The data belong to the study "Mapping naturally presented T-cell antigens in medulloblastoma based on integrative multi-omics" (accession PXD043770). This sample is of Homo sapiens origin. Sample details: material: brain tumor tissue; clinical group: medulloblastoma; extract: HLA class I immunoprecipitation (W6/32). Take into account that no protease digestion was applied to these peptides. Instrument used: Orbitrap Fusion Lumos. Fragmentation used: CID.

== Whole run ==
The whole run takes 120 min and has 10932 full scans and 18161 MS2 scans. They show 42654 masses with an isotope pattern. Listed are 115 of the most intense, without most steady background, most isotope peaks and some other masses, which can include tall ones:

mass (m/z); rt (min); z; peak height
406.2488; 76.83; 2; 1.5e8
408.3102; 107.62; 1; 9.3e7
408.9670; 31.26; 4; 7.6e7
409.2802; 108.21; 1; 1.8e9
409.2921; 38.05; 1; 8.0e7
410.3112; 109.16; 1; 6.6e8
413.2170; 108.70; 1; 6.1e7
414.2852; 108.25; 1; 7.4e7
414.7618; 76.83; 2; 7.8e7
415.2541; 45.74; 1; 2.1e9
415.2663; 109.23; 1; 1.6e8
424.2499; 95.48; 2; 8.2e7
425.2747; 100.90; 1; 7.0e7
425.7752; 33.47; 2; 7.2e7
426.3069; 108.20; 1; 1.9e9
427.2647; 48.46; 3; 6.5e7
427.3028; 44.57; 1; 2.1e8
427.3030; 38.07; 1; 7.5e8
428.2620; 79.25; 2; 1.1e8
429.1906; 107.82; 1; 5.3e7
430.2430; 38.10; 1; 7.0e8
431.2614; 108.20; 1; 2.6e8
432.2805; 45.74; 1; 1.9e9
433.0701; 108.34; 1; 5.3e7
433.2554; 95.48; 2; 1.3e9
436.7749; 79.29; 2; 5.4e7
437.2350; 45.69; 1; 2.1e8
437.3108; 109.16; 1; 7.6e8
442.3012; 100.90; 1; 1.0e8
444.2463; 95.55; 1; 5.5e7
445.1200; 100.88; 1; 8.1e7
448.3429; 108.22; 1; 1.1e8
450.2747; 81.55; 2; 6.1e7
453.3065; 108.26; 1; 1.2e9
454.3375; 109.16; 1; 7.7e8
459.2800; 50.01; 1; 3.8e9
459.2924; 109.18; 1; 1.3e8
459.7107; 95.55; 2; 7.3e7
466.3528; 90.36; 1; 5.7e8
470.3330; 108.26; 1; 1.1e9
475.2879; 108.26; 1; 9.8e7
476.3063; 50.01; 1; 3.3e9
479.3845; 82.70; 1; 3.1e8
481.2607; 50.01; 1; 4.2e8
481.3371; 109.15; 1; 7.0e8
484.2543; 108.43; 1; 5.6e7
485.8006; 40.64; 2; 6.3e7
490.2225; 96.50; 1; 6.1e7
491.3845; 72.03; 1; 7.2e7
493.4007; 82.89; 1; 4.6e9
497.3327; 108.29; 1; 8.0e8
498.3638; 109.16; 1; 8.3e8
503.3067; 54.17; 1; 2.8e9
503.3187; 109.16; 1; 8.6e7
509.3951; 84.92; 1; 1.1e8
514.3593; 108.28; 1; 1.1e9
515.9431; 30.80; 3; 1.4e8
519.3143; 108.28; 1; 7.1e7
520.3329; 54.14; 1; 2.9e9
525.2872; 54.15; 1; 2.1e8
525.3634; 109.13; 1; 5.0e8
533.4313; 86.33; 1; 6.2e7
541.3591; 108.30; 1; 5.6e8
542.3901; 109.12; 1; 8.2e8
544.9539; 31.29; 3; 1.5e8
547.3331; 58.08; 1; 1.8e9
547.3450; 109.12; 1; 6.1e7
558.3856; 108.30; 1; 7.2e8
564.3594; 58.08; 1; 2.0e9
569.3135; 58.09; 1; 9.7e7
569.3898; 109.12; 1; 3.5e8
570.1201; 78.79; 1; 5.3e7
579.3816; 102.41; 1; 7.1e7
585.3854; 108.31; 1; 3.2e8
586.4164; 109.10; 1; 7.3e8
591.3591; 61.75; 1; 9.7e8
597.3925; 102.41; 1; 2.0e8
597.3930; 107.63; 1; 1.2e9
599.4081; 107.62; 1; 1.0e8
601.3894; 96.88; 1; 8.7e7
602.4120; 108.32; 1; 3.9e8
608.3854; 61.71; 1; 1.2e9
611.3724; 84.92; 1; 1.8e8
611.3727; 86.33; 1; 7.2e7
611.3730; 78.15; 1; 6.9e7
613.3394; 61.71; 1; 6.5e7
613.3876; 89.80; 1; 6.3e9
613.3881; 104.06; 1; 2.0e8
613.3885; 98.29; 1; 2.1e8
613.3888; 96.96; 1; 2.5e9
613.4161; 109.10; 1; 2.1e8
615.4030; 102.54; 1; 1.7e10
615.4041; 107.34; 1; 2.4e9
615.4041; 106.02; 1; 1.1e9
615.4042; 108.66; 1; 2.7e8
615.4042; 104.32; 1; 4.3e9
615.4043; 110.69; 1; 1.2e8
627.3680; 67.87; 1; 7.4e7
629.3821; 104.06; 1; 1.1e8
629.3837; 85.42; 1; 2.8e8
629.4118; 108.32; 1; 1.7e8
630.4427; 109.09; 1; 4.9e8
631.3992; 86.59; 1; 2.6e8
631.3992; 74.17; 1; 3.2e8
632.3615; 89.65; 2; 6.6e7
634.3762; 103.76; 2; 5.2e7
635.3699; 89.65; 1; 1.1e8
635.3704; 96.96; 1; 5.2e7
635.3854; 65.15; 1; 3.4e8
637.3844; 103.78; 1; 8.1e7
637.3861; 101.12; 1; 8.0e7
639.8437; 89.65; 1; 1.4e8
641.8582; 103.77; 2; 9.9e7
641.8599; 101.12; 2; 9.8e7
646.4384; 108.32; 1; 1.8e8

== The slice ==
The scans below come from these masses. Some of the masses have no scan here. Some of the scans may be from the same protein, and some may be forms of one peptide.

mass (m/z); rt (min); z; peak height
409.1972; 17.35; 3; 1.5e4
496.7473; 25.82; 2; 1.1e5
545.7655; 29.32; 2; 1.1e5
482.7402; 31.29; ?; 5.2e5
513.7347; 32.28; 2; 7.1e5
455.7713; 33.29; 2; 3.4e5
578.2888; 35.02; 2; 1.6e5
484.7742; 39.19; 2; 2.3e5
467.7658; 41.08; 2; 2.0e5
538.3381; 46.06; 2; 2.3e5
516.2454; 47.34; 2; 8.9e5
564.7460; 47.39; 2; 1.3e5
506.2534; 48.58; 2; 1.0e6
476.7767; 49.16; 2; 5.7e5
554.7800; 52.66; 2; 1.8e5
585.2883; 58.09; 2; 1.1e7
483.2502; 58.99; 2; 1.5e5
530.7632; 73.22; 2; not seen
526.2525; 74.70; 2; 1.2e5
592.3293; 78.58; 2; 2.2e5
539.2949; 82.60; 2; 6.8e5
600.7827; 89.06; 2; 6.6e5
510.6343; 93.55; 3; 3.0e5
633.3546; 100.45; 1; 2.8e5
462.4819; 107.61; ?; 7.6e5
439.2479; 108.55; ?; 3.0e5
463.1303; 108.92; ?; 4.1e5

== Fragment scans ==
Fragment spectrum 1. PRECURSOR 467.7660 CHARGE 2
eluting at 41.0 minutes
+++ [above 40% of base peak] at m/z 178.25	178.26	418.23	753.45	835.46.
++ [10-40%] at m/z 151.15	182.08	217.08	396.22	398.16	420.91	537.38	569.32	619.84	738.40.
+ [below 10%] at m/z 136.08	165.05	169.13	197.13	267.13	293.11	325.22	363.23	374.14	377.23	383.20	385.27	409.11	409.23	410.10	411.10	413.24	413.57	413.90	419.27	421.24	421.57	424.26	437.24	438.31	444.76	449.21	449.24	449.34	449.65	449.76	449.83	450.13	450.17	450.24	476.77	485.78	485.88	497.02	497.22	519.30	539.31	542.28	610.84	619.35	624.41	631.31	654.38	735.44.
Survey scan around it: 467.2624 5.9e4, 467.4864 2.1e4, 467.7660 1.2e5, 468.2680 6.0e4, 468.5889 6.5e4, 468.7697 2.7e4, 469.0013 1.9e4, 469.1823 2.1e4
Peak identities: 182.08 = y1, 398.16 = y3, 497.22 = y4, 738.40 = y6, 835.46 = y7, 418.23 = y7(2+), 197.13 = b2, 325.22 = b3, 438.31 = b4, 537.38 = b5, 624.41 = b6, 753.45 = b7, 377.23 = b7(2+), 293.11 = y2-18, 409.23 = y7-18(2+), 735.44 = b7-18, 169.13 = a2, 217.08 = int SE, 654.38 = int PKLVSE, 136.08 = imm. Y
Sequence: VPKLVSEY - firm
Source protein: Alcohol dehydrogenase class-3 (ADH5, P11766)

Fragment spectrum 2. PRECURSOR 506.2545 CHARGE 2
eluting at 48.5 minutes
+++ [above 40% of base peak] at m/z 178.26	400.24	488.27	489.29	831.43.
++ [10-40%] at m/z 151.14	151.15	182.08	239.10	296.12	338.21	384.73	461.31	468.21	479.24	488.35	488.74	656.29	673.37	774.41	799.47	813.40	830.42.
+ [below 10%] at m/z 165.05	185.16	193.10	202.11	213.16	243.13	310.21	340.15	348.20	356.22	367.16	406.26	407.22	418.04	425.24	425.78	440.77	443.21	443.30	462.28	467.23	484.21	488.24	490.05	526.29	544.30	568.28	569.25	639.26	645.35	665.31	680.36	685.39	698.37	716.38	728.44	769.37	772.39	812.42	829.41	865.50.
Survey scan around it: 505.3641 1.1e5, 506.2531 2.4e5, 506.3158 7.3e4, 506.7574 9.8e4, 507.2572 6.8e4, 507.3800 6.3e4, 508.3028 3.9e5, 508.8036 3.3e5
Peak identities: 182.08 = y1, 296.12 = y2, 367.16 = y3, 468.21 = y4, 569.25 = y5, 656.29 = y6, 769.37 = y7, 243.13 = b2, 356.22 = b3, 544.30 = b5, 645.35 = b6, 716.38 = b7, 830.42 = b8, 639.26 = y6-17, 338.21 = b3-18, 425.24 = b4-18, 526.29 = b5-18, 698.37 = b7-18, 812.42 = b8-18, 813.40 = b8-17
Sequence: ELISTTANY - firm
Source protein: Protein Red (IK, Q13123)

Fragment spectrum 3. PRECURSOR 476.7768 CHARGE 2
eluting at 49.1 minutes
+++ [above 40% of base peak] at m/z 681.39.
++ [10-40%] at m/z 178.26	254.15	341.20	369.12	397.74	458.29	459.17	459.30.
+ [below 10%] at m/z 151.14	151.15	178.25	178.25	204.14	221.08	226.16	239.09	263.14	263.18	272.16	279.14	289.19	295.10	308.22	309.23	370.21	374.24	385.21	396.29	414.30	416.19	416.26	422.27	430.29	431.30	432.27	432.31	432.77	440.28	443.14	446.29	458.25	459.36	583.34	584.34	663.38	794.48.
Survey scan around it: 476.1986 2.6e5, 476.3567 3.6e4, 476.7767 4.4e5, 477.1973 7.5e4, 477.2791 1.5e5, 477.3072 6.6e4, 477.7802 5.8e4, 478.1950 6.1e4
Peak identities: 370.21 = y3, 584.34 = y5, 681.39 = y6, 341.20 = y6(2+), 794.48 = y7, 397.74 = y7(2+), 272.16 = b3, 583.34 = b6, 663.38 = y6-18, 254.15 = b3-18
Sequence: ASIPTILTH - firm
Source protein: Mediator of RNA polymerase II transcription subunit 14 (MED14, O60244)

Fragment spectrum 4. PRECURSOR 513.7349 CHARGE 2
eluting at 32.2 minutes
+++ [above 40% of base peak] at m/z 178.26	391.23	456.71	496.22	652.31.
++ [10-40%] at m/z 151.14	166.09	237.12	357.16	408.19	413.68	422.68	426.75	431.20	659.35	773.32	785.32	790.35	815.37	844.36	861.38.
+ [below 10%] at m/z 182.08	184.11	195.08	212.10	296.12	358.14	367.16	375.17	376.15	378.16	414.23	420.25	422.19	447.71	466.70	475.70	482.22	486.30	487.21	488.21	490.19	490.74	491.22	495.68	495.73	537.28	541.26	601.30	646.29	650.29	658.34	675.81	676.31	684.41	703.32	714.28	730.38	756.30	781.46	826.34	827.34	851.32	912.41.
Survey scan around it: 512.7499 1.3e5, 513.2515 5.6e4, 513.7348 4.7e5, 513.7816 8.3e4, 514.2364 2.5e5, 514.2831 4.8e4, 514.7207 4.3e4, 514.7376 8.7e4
Peak identities: 166.09 = y1, 237.12 = y2, 537.28 = y5, 652.31 = y6, 815.37 = y7, 408.19 = y7(2+), 456.71 = y8(2+), 212.10 = b2, 375.17 = b3, 490.19 = b4, 646.29 = b5, 703.32 = b6, 790.35 = b7, 861.38 = b8, 431.20 = b8(2+), 447.71 = y8-18(2+), 195.08 = b2-17, 357.16 = b3-18, 358.14 = b3-17, 773.32 = b7-17, 844.36 = b8-17, 422.19 = b8-18(2+), 422.68 = b8-17(2+), 184.11 = a2, 376.15 = int PYD
Sequence: NPYDRGSAF - firm
Source protein: ATP-dependent RNA helicase DDX1 (DDX1, Q92499)

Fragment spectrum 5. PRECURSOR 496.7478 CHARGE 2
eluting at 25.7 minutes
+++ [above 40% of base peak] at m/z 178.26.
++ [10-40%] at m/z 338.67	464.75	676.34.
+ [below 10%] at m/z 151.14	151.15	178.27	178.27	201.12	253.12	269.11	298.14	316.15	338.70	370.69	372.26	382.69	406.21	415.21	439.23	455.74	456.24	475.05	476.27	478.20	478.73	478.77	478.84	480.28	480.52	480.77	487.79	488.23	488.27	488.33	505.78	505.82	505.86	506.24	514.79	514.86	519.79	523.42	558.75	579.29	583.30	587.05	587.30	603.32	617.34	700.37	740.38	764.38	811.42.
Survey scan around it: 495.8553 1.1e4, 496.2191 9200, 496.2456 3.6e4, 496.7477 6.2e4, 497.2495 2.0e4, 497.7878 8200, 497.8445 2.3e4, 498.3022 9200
Peak identities: 253.12 = y2, 617.34 = y5, 764.38 = y6, 382.69 = y6(2+), 439.23 = y7(2+), 603.32 = b5, 740.38 = b6, 370.69 = b6(2+), 811.42 = b7, 406.21 = b7(2+), 700.37 = y6-64, 201.12 = a2, 464.75 = precursor-64(2+)
Sequence: DLM(ox)KVHAY - good
Source protein: Olfactomedin-like protein 2A (OLFML2A, Q68BL7)

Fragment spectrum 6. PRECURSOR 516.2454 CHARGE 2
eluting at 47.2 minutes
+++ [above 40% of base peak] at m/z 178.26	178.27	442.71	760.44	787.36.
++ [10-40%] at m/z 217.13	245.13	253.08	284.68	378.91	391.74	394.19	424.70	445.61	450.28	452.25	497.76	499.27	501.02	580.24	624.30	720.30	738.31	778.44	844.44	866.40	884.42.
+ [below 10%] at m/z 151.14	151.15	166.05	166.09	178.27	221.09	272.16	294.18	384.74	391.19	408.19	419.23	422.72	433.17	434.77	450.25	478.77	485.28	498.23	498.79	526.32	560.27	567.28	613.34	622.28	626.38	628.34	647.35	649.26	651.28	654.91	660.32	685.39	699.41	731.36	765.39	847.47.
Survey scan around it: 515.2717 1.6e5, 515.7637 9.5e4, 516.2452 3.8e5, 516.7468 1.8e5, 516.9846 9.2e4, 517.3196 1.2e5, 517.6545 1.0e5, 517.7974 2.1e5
Peak identities: 166.09 = y1, 294.18 = y2, 452.25 = y4, 567.28 = y5, 624.30 = y6, 787.36 = y7, 394.19 = y7(2+), 884.42 = y8, 442.71 = y8(2+), 245.13 = b2, 408.19 = b3, 580.24 = b5, 651.28 = b6, 738.31 = b7, 866.40 = b8, 720.30 = b7-18, 424.70 = b8-18(2+), 217.13 = a2, 221.09 = int YG, 433.17 = int PYGD
Sequence: FPYGDASKF - firm
Source protein: Hippocalcin-like protein 4 (HPCAL4, Q9UM19) (or a close relative)

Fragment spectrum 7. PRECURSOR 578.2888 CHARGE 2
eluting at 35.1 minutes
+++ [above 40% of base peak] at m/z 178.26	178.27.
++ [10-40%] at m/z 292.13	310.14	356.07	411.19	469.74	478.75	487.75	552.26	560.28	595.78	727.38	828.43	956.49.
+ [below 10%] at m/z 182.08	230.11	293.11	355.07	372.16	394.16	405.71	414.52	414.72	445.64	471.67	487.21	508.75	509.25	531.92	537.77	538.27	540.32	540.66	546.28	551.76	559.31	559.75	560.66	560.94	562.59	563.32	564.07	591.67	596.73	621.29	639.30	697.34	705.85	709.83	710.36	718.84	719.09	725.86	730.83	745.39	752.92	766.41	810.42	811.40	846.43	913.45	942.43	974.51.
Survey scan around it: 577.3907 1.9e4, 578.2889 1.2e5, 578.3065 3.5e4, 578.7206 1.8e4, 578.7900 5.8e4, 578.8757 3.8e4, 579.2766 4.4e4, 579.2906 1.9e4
Peak identities: 182.08 = y1, 310.14 = y2, 411.19 = y3, 766.41 = y6, 913.45 = y7, 745.39 = b6, 846.43 = b7, 974.51 = b8, 487.75 = b8(2+), 292.13 = y2-18, 293.11 = y2-17, 394.16 = y3-17, 621.29 = y5-17, 372.16 = b3-18, 727.38 = b6-18, 828.43 = b7-18, 414.72 = b7-18(2+), 956.49 = b8-18, 478.75 = b8-18(2+)
Sequence: ELM(ox)KNLTQY - firm
Source protein: mRNA-decapping enzyme 1B (DCP1B, Q8IZD4)

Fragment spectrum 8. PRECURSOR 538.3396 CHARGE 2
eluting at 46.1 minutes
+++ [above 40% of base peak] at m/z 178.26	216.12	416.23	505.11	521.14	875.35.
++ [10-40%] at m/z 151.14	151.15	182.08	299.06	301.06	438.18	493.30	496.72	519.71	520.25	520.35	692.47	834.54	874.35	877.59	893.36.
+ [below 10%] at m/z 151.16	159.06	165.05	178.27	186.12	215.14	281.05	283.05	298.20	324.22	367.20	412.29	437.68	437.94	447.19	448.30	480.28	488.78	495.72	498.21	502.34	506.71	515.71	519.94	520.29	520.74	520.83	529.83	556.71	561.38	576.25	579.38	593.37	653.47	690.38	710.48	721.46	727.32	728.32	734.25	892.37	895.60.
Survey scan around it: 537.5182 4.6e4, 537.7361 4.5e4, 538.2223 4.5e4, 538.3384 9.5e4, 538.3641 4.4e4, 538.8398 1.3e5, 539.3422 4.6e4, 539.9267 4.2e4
Peak identities: 182.08 = y1, 367.20 = y3, 480.28 = y4, 593.37 = y5, 692.47 = b6-17, 877.59 = b8-17, 529.83 = precursor-17(2+)
Sequence: GLRRLLGKY - fair
Source protein: Ubiquitin-conjugating enzyme E2 variant 3 (UEVLD, Q8IX04), if the peptide is right

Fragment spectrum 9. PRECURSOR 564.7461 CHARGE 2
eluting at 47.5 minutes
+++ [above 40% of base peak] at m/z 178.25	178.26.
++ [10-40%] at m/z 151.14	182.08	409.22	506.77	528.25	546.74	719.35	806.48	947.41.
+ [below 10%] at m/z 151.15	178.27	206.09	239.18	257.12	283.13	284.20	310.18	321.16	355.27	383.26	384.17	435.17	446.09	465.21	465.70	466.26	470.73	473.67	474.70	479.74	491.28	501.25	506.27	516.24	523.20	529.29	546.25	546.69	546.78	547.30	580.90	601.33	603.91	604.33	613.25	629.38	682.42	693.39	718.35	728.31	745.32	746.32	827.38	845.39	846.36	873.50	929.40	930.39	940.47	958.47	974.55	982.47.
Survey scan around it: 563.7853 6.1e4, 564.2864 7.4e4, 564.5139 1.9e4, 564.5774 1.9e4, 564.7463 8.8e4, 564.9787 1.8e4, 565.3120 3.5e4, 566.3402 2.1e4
Peak identities: 182.08 = y1, 283.13 = y2, 384.17 = y3, 613.25 = y5, 516.24 = b5, 745.32 = b7, 846.36 = b8, 947.41 = b9, 929.40 = b9-18, 930.39 = b9-17
Sequence: SPPSFDNTTY - good
Source protein: Trem-like transcript 1 protein (TREML1, Q86YW5)

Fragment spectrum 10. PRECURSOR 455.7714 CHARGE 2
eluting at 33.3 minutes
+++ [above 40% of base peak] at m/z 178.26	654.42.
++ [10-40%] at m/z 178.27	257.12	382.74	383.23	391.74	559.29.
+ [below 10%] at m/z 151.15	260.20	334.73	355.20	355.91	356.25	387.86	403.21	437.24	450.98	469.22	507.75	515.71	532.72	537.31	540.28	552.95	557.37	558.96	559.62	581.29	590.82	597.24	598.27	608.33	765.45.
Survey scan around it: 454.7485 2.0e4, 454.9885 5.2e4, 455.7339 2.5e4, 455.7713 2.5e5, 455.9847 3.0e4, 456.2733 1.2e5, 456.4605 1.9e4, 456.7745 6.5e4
Peak identities: 260.20 = y2, 557.37 = y5, 654.42 = y6, 391.74 = y7(2+), 257.12 = b3, 765.45 = y7-17, 382.74 = y7-18(2+), 383.23 = y7-17(2+)
Sequence: GAQPPSILK - firm
Source protein: WW domain-binding protein 11 (WBP11, Q9Y2W2)

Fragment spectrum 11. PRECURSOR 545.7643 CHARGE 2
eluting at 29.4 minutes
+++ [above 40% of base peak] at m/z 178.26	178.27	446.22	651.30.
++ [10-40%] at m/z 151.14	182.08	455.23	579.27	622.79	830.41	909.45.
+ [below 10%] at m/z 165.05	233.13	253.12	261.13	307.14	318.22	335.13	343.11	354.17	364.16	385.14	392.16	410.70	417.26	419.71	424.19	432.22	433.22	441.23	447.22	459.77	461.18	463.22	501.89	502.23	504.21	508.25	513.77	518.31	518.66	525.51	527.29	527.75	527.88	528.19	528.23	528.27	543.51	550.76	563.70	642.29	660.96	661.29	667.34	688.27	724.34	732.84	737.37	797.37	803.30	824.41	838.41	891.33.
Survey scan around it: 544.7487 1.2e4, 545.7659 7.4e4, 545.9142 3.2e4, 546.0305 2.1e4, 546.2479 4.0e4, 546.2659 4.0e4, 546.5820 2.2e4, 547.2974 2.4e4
Peak identities: 182.08 = y1, 253.12 = y2, 354.17 = y3, 667.34 = y6, 830.41 = y7, 261.13 = b2, 424.19 = b3, 737.37 = b6, 838.41 = b7, 419.71 = b7(2+), 909.45 = b8, 455.23 = b8(2+), 410.70 = b7-18(2+), 446.22 = b8-18(2+), 233.13 = a2, 513.77 = precursor-64(2+)
Sequence: M(ox)LYKGQTAY - firm
Source protein: Zinc finger MYM-type protein 6 (ZMYM6, O95789)

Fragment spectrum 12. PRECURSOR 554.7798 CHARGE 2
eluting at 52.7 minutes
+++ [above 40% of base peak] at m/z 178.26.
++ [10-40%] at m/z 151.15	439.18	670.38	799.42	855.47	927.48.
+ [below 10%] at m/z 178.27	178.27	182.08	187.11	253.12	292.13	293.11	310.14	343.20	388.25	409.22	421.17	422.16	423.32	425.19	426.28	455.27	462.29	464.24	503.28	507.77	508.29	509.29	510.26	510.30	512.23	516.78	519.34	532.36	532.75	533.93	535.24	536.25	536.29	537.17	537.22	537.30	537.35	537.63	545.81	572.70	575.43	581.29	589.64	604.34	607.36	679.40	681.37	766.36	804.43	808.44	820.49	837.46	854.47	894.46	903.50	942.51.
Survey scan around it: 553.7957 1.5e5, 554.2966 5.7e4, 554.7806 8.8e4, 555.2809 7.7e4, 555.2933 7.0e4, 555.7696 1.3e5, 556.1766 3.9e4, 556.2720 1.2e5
Peak identities: 182.08 = y1, 310.14 = y2, 439.18 = y3, 766.36 = y6, 894.46 = y7, 343.20 = b3, 670.38 = b6, 799.42 = b7, 927.48 = b8, 464.24 = b8(2+), 292.13 = y2-18, 293.11 = y2-17, 421.17 = y3-18, 422.16 = y3-17, 535.24 = y4-17, 187.11 = a2
Sequence: DVKDVIEQY - firm
Source protein: Potassium voltage-gated channel subfamily KQT member 3 (KCNQ3, O43525) (or a close relative)

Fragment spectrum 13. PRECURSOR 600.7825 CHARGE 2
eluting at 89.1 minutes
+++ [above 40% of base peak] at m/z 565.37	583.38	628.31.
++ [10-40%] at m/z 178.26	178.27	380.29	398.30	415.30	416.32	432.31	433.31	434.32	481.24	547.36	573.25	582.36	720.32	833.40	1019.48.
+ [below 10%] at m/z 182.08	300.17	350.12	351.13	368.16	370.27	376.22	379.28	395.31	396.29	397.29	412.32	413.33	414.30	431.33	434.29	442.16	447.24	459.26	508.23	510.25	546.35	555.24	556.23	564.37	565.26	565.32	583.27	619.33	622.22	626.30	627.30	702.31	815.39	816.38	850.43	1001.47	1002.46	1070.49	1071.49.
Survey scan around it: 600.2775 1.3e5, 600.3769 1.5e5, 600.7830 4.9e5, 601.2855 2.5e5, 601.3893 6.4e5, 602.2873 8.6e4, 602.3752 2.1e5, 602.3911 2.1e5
Peak identities: 182.08 = y1, 368.16 = y2, 481.24 = y3, 628.31 = y4, 573.25 = b5, 720.32 = b6, 833.40 = b7, 1019.48 = b8, 442.16 = b4-18, 555.24 = b5-18, 702.31 = b6-18, 815.39 = b7-18, 816.38 = b7-17, 1001.47 = b8-18, 1002.46 = b8-17, 447.24 = int FLW
Sequence: ETNDIFLWY - firm
Source protein: BTB/POZ domain-containing protein 3 (BTBD3, Q9Y2F9)

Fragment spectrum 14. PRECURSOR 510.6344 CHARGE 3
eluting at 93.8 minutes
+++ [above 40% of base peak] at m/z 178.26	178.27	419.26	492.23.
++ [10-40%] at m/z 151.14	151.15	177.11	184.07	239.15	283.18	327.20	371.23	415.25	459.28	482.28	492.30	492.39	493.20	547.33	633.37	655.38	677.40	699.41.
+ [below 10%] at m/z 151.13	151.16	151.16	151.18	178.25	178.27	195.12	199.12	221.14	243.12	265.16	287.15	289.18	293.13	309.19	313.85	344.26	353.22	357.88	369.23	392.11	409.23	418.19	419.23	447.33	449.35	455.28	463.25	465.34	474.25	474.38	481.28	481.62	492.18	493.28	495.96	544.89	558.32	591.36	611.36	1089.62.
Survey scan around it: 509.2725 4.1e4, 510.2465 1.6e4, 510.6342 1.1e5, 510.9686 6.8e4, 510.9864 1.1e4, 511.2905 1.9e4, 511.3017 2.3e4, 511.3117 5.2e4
Peak identities: no assignments
Sequence: none found

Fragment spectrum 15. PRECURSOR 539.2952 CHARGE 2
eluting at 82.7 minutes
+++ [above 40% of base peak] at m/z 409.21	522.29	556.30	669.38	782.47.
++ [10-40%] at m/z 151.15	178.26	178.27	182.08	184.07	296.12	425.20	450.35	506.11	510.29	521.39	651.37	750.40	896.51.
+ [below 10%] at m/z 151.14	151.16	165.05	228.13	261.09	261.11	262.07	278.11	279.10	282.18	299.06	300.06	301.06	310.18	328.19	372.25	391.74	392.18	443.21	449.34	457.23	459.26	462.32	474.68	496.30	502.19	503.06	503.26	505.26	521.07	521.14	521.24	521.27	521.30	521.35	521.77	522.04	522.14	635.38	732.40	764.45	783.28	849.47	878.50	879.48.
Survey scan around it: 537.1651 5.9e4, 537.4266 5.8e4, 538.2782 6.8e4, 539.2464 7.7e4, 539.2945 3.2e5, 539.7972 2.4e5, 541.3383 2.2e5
Peak identities: 182.08 = y1, 296.12 = y2, 409.21 = y3, 522.29 = y4, 635.38 = y5, 750.40 = y6, 849.47 = y7, 328.19 = b3, 443.21 = b4, 556.30 = b5, 669.38 = b6, 782.47 = b7, 896.51 = b8, 278.11 = y2-18, 279.10 = y2-17, 392.18 = y3-17, 505.26 = y4-17, 310.18 = b3-18, 425.20 = b4-18, 651.37 = b6-18, 764.45 = b7-18, 878.50 = b8-18, 879.48 = b8-17, 228.13 = int LN
Sequence: EVVDILLNY - firm
Source protein: Glutamate decarboxylase 1 (GAD1, Q99259)

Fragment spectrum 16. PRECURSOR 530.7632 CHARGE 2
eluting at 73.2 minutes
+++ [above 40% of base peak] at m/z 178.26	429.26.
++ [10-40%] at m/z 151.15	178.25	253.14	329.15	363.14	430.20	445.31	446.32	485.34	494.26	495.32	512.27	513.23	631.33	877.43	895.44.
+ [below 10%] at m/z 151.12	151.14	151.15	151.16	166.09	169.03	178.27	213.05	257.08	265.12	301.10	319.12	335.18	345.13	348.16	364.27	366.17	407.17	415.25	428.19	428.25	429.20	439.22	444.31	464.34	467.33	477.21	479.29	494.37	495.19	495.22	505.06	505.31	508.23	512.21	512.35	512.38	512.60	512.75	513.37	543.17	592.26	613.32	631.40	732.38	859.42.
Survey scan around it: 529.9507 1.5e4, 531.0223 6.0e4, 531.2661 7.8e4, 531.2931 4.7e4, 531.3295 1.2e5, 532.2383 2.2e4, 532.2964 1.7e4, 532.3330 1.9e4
Peak identities: 166.09 = y1, 329.15 = y2, 430.20 = y3, 631.33 = b6, 732.38 = b7, 895.44 = b8, 513.23 = y4-18, 512.27 = b5-18, 613.32 = b6-18, 877.43 = b8-18, 348.16 = int TTY-18, 366.17 = int TTY
Sequence: ETVSLTTYF - fair
Source protein: Ubiquitin carboxyl-terminal hydrolase 53 (USP53, Q70EK8), if the peptide is right

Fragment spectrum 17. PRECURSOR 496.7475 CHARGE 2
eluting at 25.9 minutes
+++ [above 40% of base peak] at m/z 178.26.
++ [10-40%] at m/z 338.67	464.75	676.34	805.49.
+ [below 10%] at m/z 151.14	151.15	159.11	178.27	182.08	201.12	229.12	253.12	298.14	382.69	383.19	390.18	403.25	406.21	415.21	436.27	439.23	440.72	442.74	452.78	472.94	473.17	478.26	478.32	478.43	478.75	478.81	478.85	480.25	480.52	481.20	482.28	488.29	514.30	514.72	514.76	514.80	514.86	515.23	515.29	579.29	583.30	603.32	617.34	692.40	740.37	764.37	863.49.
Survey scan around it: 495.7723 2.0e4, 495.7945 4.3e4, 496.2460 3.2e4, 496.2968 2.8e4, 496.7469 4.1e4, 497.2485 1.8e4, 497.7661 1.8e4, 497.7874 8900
The same precursor as scan 5 and at about the same time. Shared peaks include scan 5's b5, b6, b7(2+), y2, y5, y6, y6(2+) and y7(2+).
Peak identities: 182.08 = y1, 253.12 = y2, 390.18 = y3, 617.34 = y5, 764.37 = y6, 382.69 = y6(2+), 439.23 = y7(2+), 229.12 = b2, 603.32 = b5, 740.37 = b6, 406.21 = b7(2+), 201.12 = a2, 464.75 = precursor-64(2+)
Sequence: DLM(ox)KVHAY - good
Source protein: Olfactomedin-like protein 2A (OLFML2A, Q68BL7)

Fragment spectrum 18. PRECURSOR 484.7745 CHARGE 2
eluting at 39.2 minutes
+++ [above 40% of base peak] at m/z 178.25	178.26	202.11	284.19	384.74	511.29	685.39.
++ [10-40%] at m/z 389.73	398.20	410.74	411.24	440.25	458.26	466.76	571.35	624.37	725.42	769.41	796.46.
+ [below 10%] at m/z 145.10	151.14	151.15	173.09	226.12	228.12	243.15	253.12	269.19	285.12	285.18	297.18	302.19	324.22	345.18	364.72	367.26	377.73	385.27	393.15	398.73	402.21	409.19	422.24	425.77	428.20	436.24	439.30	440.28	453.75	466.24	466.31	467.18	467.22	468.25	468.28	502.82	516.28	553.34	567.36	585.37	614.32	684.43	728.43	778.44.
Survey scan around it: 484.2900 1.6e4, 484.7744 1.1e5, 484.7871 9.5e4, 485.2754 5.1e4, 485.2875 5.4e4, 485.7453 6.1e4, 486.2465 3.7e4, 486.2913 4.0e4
Peak identities: 285.12 = y2, 398.20 = y3, 511.29 = y4, 624.37 = y5, 725.42 = y6, 796.46 = y7, 398.73 = y7(2+), 173.09 = b2, 345.18 = b4, 458.26 = b5, 571.35 = b6, 684.43 = b7, 778.44 = y7-18, 389.73 = y7-18(2+), 226.12 = b3-18, 440.25 = b5-18, 553.34 = b6-18, 145.10 = a2
Sequence: ATATLIIEH - firm
Source protein: Glucosamine 6-phosphate N-acetyltransferase (GNPNAT1, Q96EK6)

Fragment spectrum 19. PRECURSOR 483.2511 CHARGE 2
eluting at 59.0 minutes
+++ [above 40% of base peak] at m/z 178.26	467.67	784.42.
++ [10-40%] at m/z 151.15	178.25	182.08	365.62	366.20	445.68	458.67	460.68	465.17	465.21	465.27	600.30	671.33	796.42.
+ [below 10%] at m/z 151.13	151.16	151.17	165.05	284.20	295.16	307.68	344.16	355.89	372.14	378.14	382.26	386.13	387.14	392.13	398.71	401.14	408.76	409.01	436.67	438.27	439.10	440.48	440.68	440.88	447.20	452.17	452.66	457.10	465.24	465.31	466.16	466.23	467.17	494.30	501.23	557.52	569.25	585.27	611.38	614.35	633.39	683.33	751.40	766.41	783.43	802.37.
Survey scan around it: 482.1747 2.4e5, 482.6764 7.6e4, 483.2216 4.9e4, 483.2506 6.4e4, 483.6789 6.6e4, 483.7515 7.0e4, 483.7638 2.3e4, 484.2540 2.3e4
Peak identities: 182.08 = y1, 295.16 = y2, 366.20 = y3, 465.27 = y4, 751.40 = y7, 501.23 = b5, 600.30 = b6, 671.33 = b7, 784.42 = b8, 766.41 = b8-18, 284.20 = int VAL
Sequence: DVASQVALY - firm
Source protein: mRNA-decapping enzyme 1B (DCP1B, Q8IZD4)

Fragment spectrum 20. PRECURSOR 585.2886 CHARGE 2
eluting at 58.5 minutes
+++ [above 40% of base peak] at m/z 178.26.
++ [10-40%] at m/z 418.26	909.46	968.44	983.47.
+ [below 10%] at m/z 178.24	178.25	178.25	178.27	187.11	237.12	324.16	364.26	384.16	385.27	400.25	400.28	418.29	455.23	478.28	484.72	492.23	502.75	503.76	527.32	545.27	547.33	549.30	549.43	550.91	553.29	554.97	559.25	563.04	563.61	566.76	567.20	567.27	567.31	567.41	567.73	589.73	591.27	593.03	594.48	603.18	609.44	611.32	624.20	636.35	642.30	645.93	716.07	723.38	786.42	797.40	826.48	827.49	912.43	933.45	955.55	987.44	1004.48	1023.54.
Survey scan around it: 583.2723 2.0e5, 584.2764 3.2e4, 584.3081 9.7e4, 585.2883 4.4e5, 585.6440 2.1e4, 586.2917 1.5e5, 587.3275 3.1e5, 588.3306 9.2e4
Peak identities: 237.12 = y2, 384.16 = y3, 611.32 = y5, 797.40 = y6, 912.43 = y7, 983.47 = y8, 492.23 = y8(2+), 187.11 = b2, 559.25 = b5, 786.42 = b7, 933.45 = b8, 1004.48 = b9, 502.75 = b9(2+), 553.29 = precursor-64(2+)
Sequence: SVADWKVM(ox)AF - firm
Source protein: Eukaryotic translation initiation factor 2-alpha kinase 3 (EIF2AK3, Q9NZJ5)

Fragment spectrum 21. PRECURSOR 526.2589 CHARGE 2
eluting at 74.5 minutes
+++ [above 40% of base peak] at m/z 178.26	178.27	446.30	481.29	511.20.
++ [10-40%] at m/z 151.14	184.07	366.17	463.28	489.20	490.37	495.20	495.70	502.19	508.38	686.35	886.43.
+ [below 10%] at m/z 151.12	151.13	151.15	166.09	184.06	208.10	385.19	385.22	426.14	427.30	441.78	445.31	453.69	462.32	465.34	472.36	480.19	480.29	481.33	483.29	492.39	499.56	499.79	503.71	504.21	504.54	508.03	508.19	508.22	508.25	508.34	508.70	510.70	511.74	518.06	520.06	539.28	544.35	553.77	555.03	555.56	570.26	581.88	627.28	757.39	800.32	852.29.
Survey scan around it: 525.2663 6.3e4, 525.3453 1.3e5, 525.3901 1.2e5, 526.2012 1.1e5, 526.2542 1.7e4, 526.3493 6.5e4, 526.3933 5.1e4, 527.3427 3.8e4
Peak identities: 166.09 = y1, 366.17 = y3, 627.28 = y5, 539.28 = b5, 686.35 = b6, 757.39 = b7, 886.43 = b8
Sequence: EVPVNFAEF - good
Source protein: High mobility group protein B3 (HMGB3, O15347)

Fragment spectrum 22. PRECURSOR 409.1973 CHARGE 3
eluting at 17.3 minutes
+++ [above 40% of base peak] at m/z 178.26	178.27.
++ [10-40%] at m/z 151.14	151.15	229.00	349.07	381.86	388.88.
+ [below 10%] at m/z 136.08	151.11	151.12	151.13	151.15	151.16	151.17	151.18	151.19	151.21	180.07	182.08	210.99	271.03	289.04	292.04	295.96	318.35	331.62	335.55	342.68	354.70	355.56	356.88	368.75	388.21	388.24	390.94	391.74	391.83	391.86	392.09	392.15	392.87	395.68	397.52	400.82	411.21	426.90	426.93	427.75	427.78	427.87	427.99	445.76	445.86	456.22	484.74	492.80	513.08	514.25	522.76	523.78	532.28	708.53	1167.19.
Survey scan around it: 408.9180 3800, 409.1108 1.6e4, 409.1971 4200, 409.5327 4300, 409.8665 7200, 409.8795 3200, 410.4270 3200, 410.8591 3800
Peak identities: 182.08 = y1, 342.68 = y5(2+), 411.21 = y6(2+), 484.74 = y7(2+), 522.76 = b8(2+), 136.08 = imm. Y
Sequence: EQFHRAM(ox)KY - good
Source protein: NAD-dependent protein deacetylase sirtuin-1 (SIRT1, Q96EB6)

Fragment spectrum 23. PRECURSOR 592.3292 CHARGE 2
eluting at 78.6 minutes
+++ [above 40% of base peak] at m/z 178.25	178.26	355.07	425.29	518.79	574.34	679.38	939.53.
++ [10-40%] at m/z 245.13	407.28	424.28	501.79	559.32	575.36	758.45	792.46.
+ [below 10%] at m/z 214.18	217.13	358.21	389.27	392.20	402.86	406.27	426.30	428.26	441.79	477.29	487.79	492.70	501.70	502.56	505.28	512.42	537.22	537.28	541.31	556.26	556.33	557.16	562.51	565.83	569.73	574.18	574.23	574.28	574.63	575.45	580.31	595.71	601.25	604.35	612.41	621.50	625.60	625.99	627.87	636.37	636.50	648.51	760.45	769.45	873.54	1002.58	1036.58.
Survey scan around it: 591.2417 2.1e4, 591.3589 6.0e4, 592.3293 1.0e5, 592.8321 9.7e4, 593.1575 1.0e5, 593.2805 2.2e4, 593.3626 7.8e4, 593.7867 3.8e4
Peak identities: 580.31 = y4, 679.38 = y5, 792.46 = y6, 939.53 = y7, 1036.58 = y8, 518.79 = y8(2+), 245.13 = b2, 392.20 = b3, 505.28 = b4, 604.35 = b5, 760.45 = b6, 873.54 = b7, 1002.58 = b8, 501.79 = b8(2+), 217.13 = a2, 477.29 = a4, 358.21 = int PFL
Sequence: FPFLVRLEY - firm
Source protein: cAMP-dependent protein kinase catalytic subunit beta (PRKACB, P22694)

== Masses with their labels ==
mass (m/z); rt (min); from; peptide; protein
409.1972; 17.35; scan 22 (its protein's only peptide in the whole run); EQFHRAM(ox)KY; SIRT1 (rests on one peptide)
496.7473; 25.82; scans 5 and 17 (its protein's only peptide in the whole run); DLM(ox)KVHAY; OLFML2A (rests on one peptide)
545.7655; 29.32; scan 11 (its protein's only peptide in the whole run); M(ox)LYKGQTAY; ZMYM6 (rests on one peptide)
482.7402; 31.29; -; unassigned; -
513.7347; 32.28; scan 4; NPYDRGSAF; DDX1
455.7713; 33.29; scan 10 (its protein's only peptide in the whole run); GAQPPSILK; WBP11 (rests on one peptide)
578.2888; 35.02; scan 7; ELM(ox)KNLTQY; DCP1B
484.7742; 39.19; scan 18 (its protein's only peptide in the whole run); ATATLIIEH; GNPNAT1 (rests on one peptide)
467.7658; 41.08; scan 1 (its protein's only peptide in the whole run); VPKLVSEY; ADH5 (rests on one peptide)
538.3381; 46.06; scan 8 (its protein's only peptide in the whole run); GLRRLLGKY (uncertain); UEVLD, if the peptide is right (rests on one peptide)
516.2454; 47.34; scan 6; FPYGDASKF; HPCAL4 (or a close relative)
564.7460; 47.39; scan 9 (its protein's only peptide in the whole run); SPPSFDNTTY; TREML1 (rests on one peptide)
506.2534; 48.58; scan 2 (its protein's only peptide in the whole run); ELISTTANY; IK (rests on one peptide)
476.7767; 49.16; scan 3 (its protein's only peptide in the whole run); ASIPTILTH; MED14 (rests on one peptide)
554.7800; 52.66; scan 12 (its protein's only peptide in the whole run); DVKDVIEQY; KCNQ3 (or a close relative) (rests on one peptide)
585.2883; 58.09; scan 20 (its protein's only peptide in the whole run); SVADWKVM(ox)AF; EIF2AK3 (rests on one peptide)
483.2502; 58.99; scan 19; DVASQVALY; DCP1B
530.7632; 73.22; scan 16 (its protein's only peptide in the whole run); ETVSLTTYF (uncertain); USP53, if the peptide is right (rests on one peptide)
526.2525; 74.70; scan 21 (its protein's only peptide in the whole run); EVPVNFAEF; HMGB3 (rests on one peptide)
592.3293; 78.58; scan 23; FPFLVRLEY; PRKACB
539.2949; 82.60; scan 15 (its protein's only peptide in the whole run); EVVDILLNY; GAD1 (rests on one peptide)
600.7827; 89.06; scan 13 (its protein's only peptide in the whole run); ETNDIFLWY; BTBD3 (rests on one peptide)
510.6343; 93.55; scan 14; unassigned; -
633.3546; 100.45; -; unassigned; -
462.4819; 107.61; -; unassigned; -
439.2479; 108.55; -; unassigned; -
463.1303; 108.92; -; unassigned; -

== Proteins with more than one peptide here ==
- Scans 7 and 19: 2 peptides of mRNA-decapping enzyme 1B (DCP1B, Q8IZD4). These scans cover residues 33-41 and 125-133 of its 617 residues.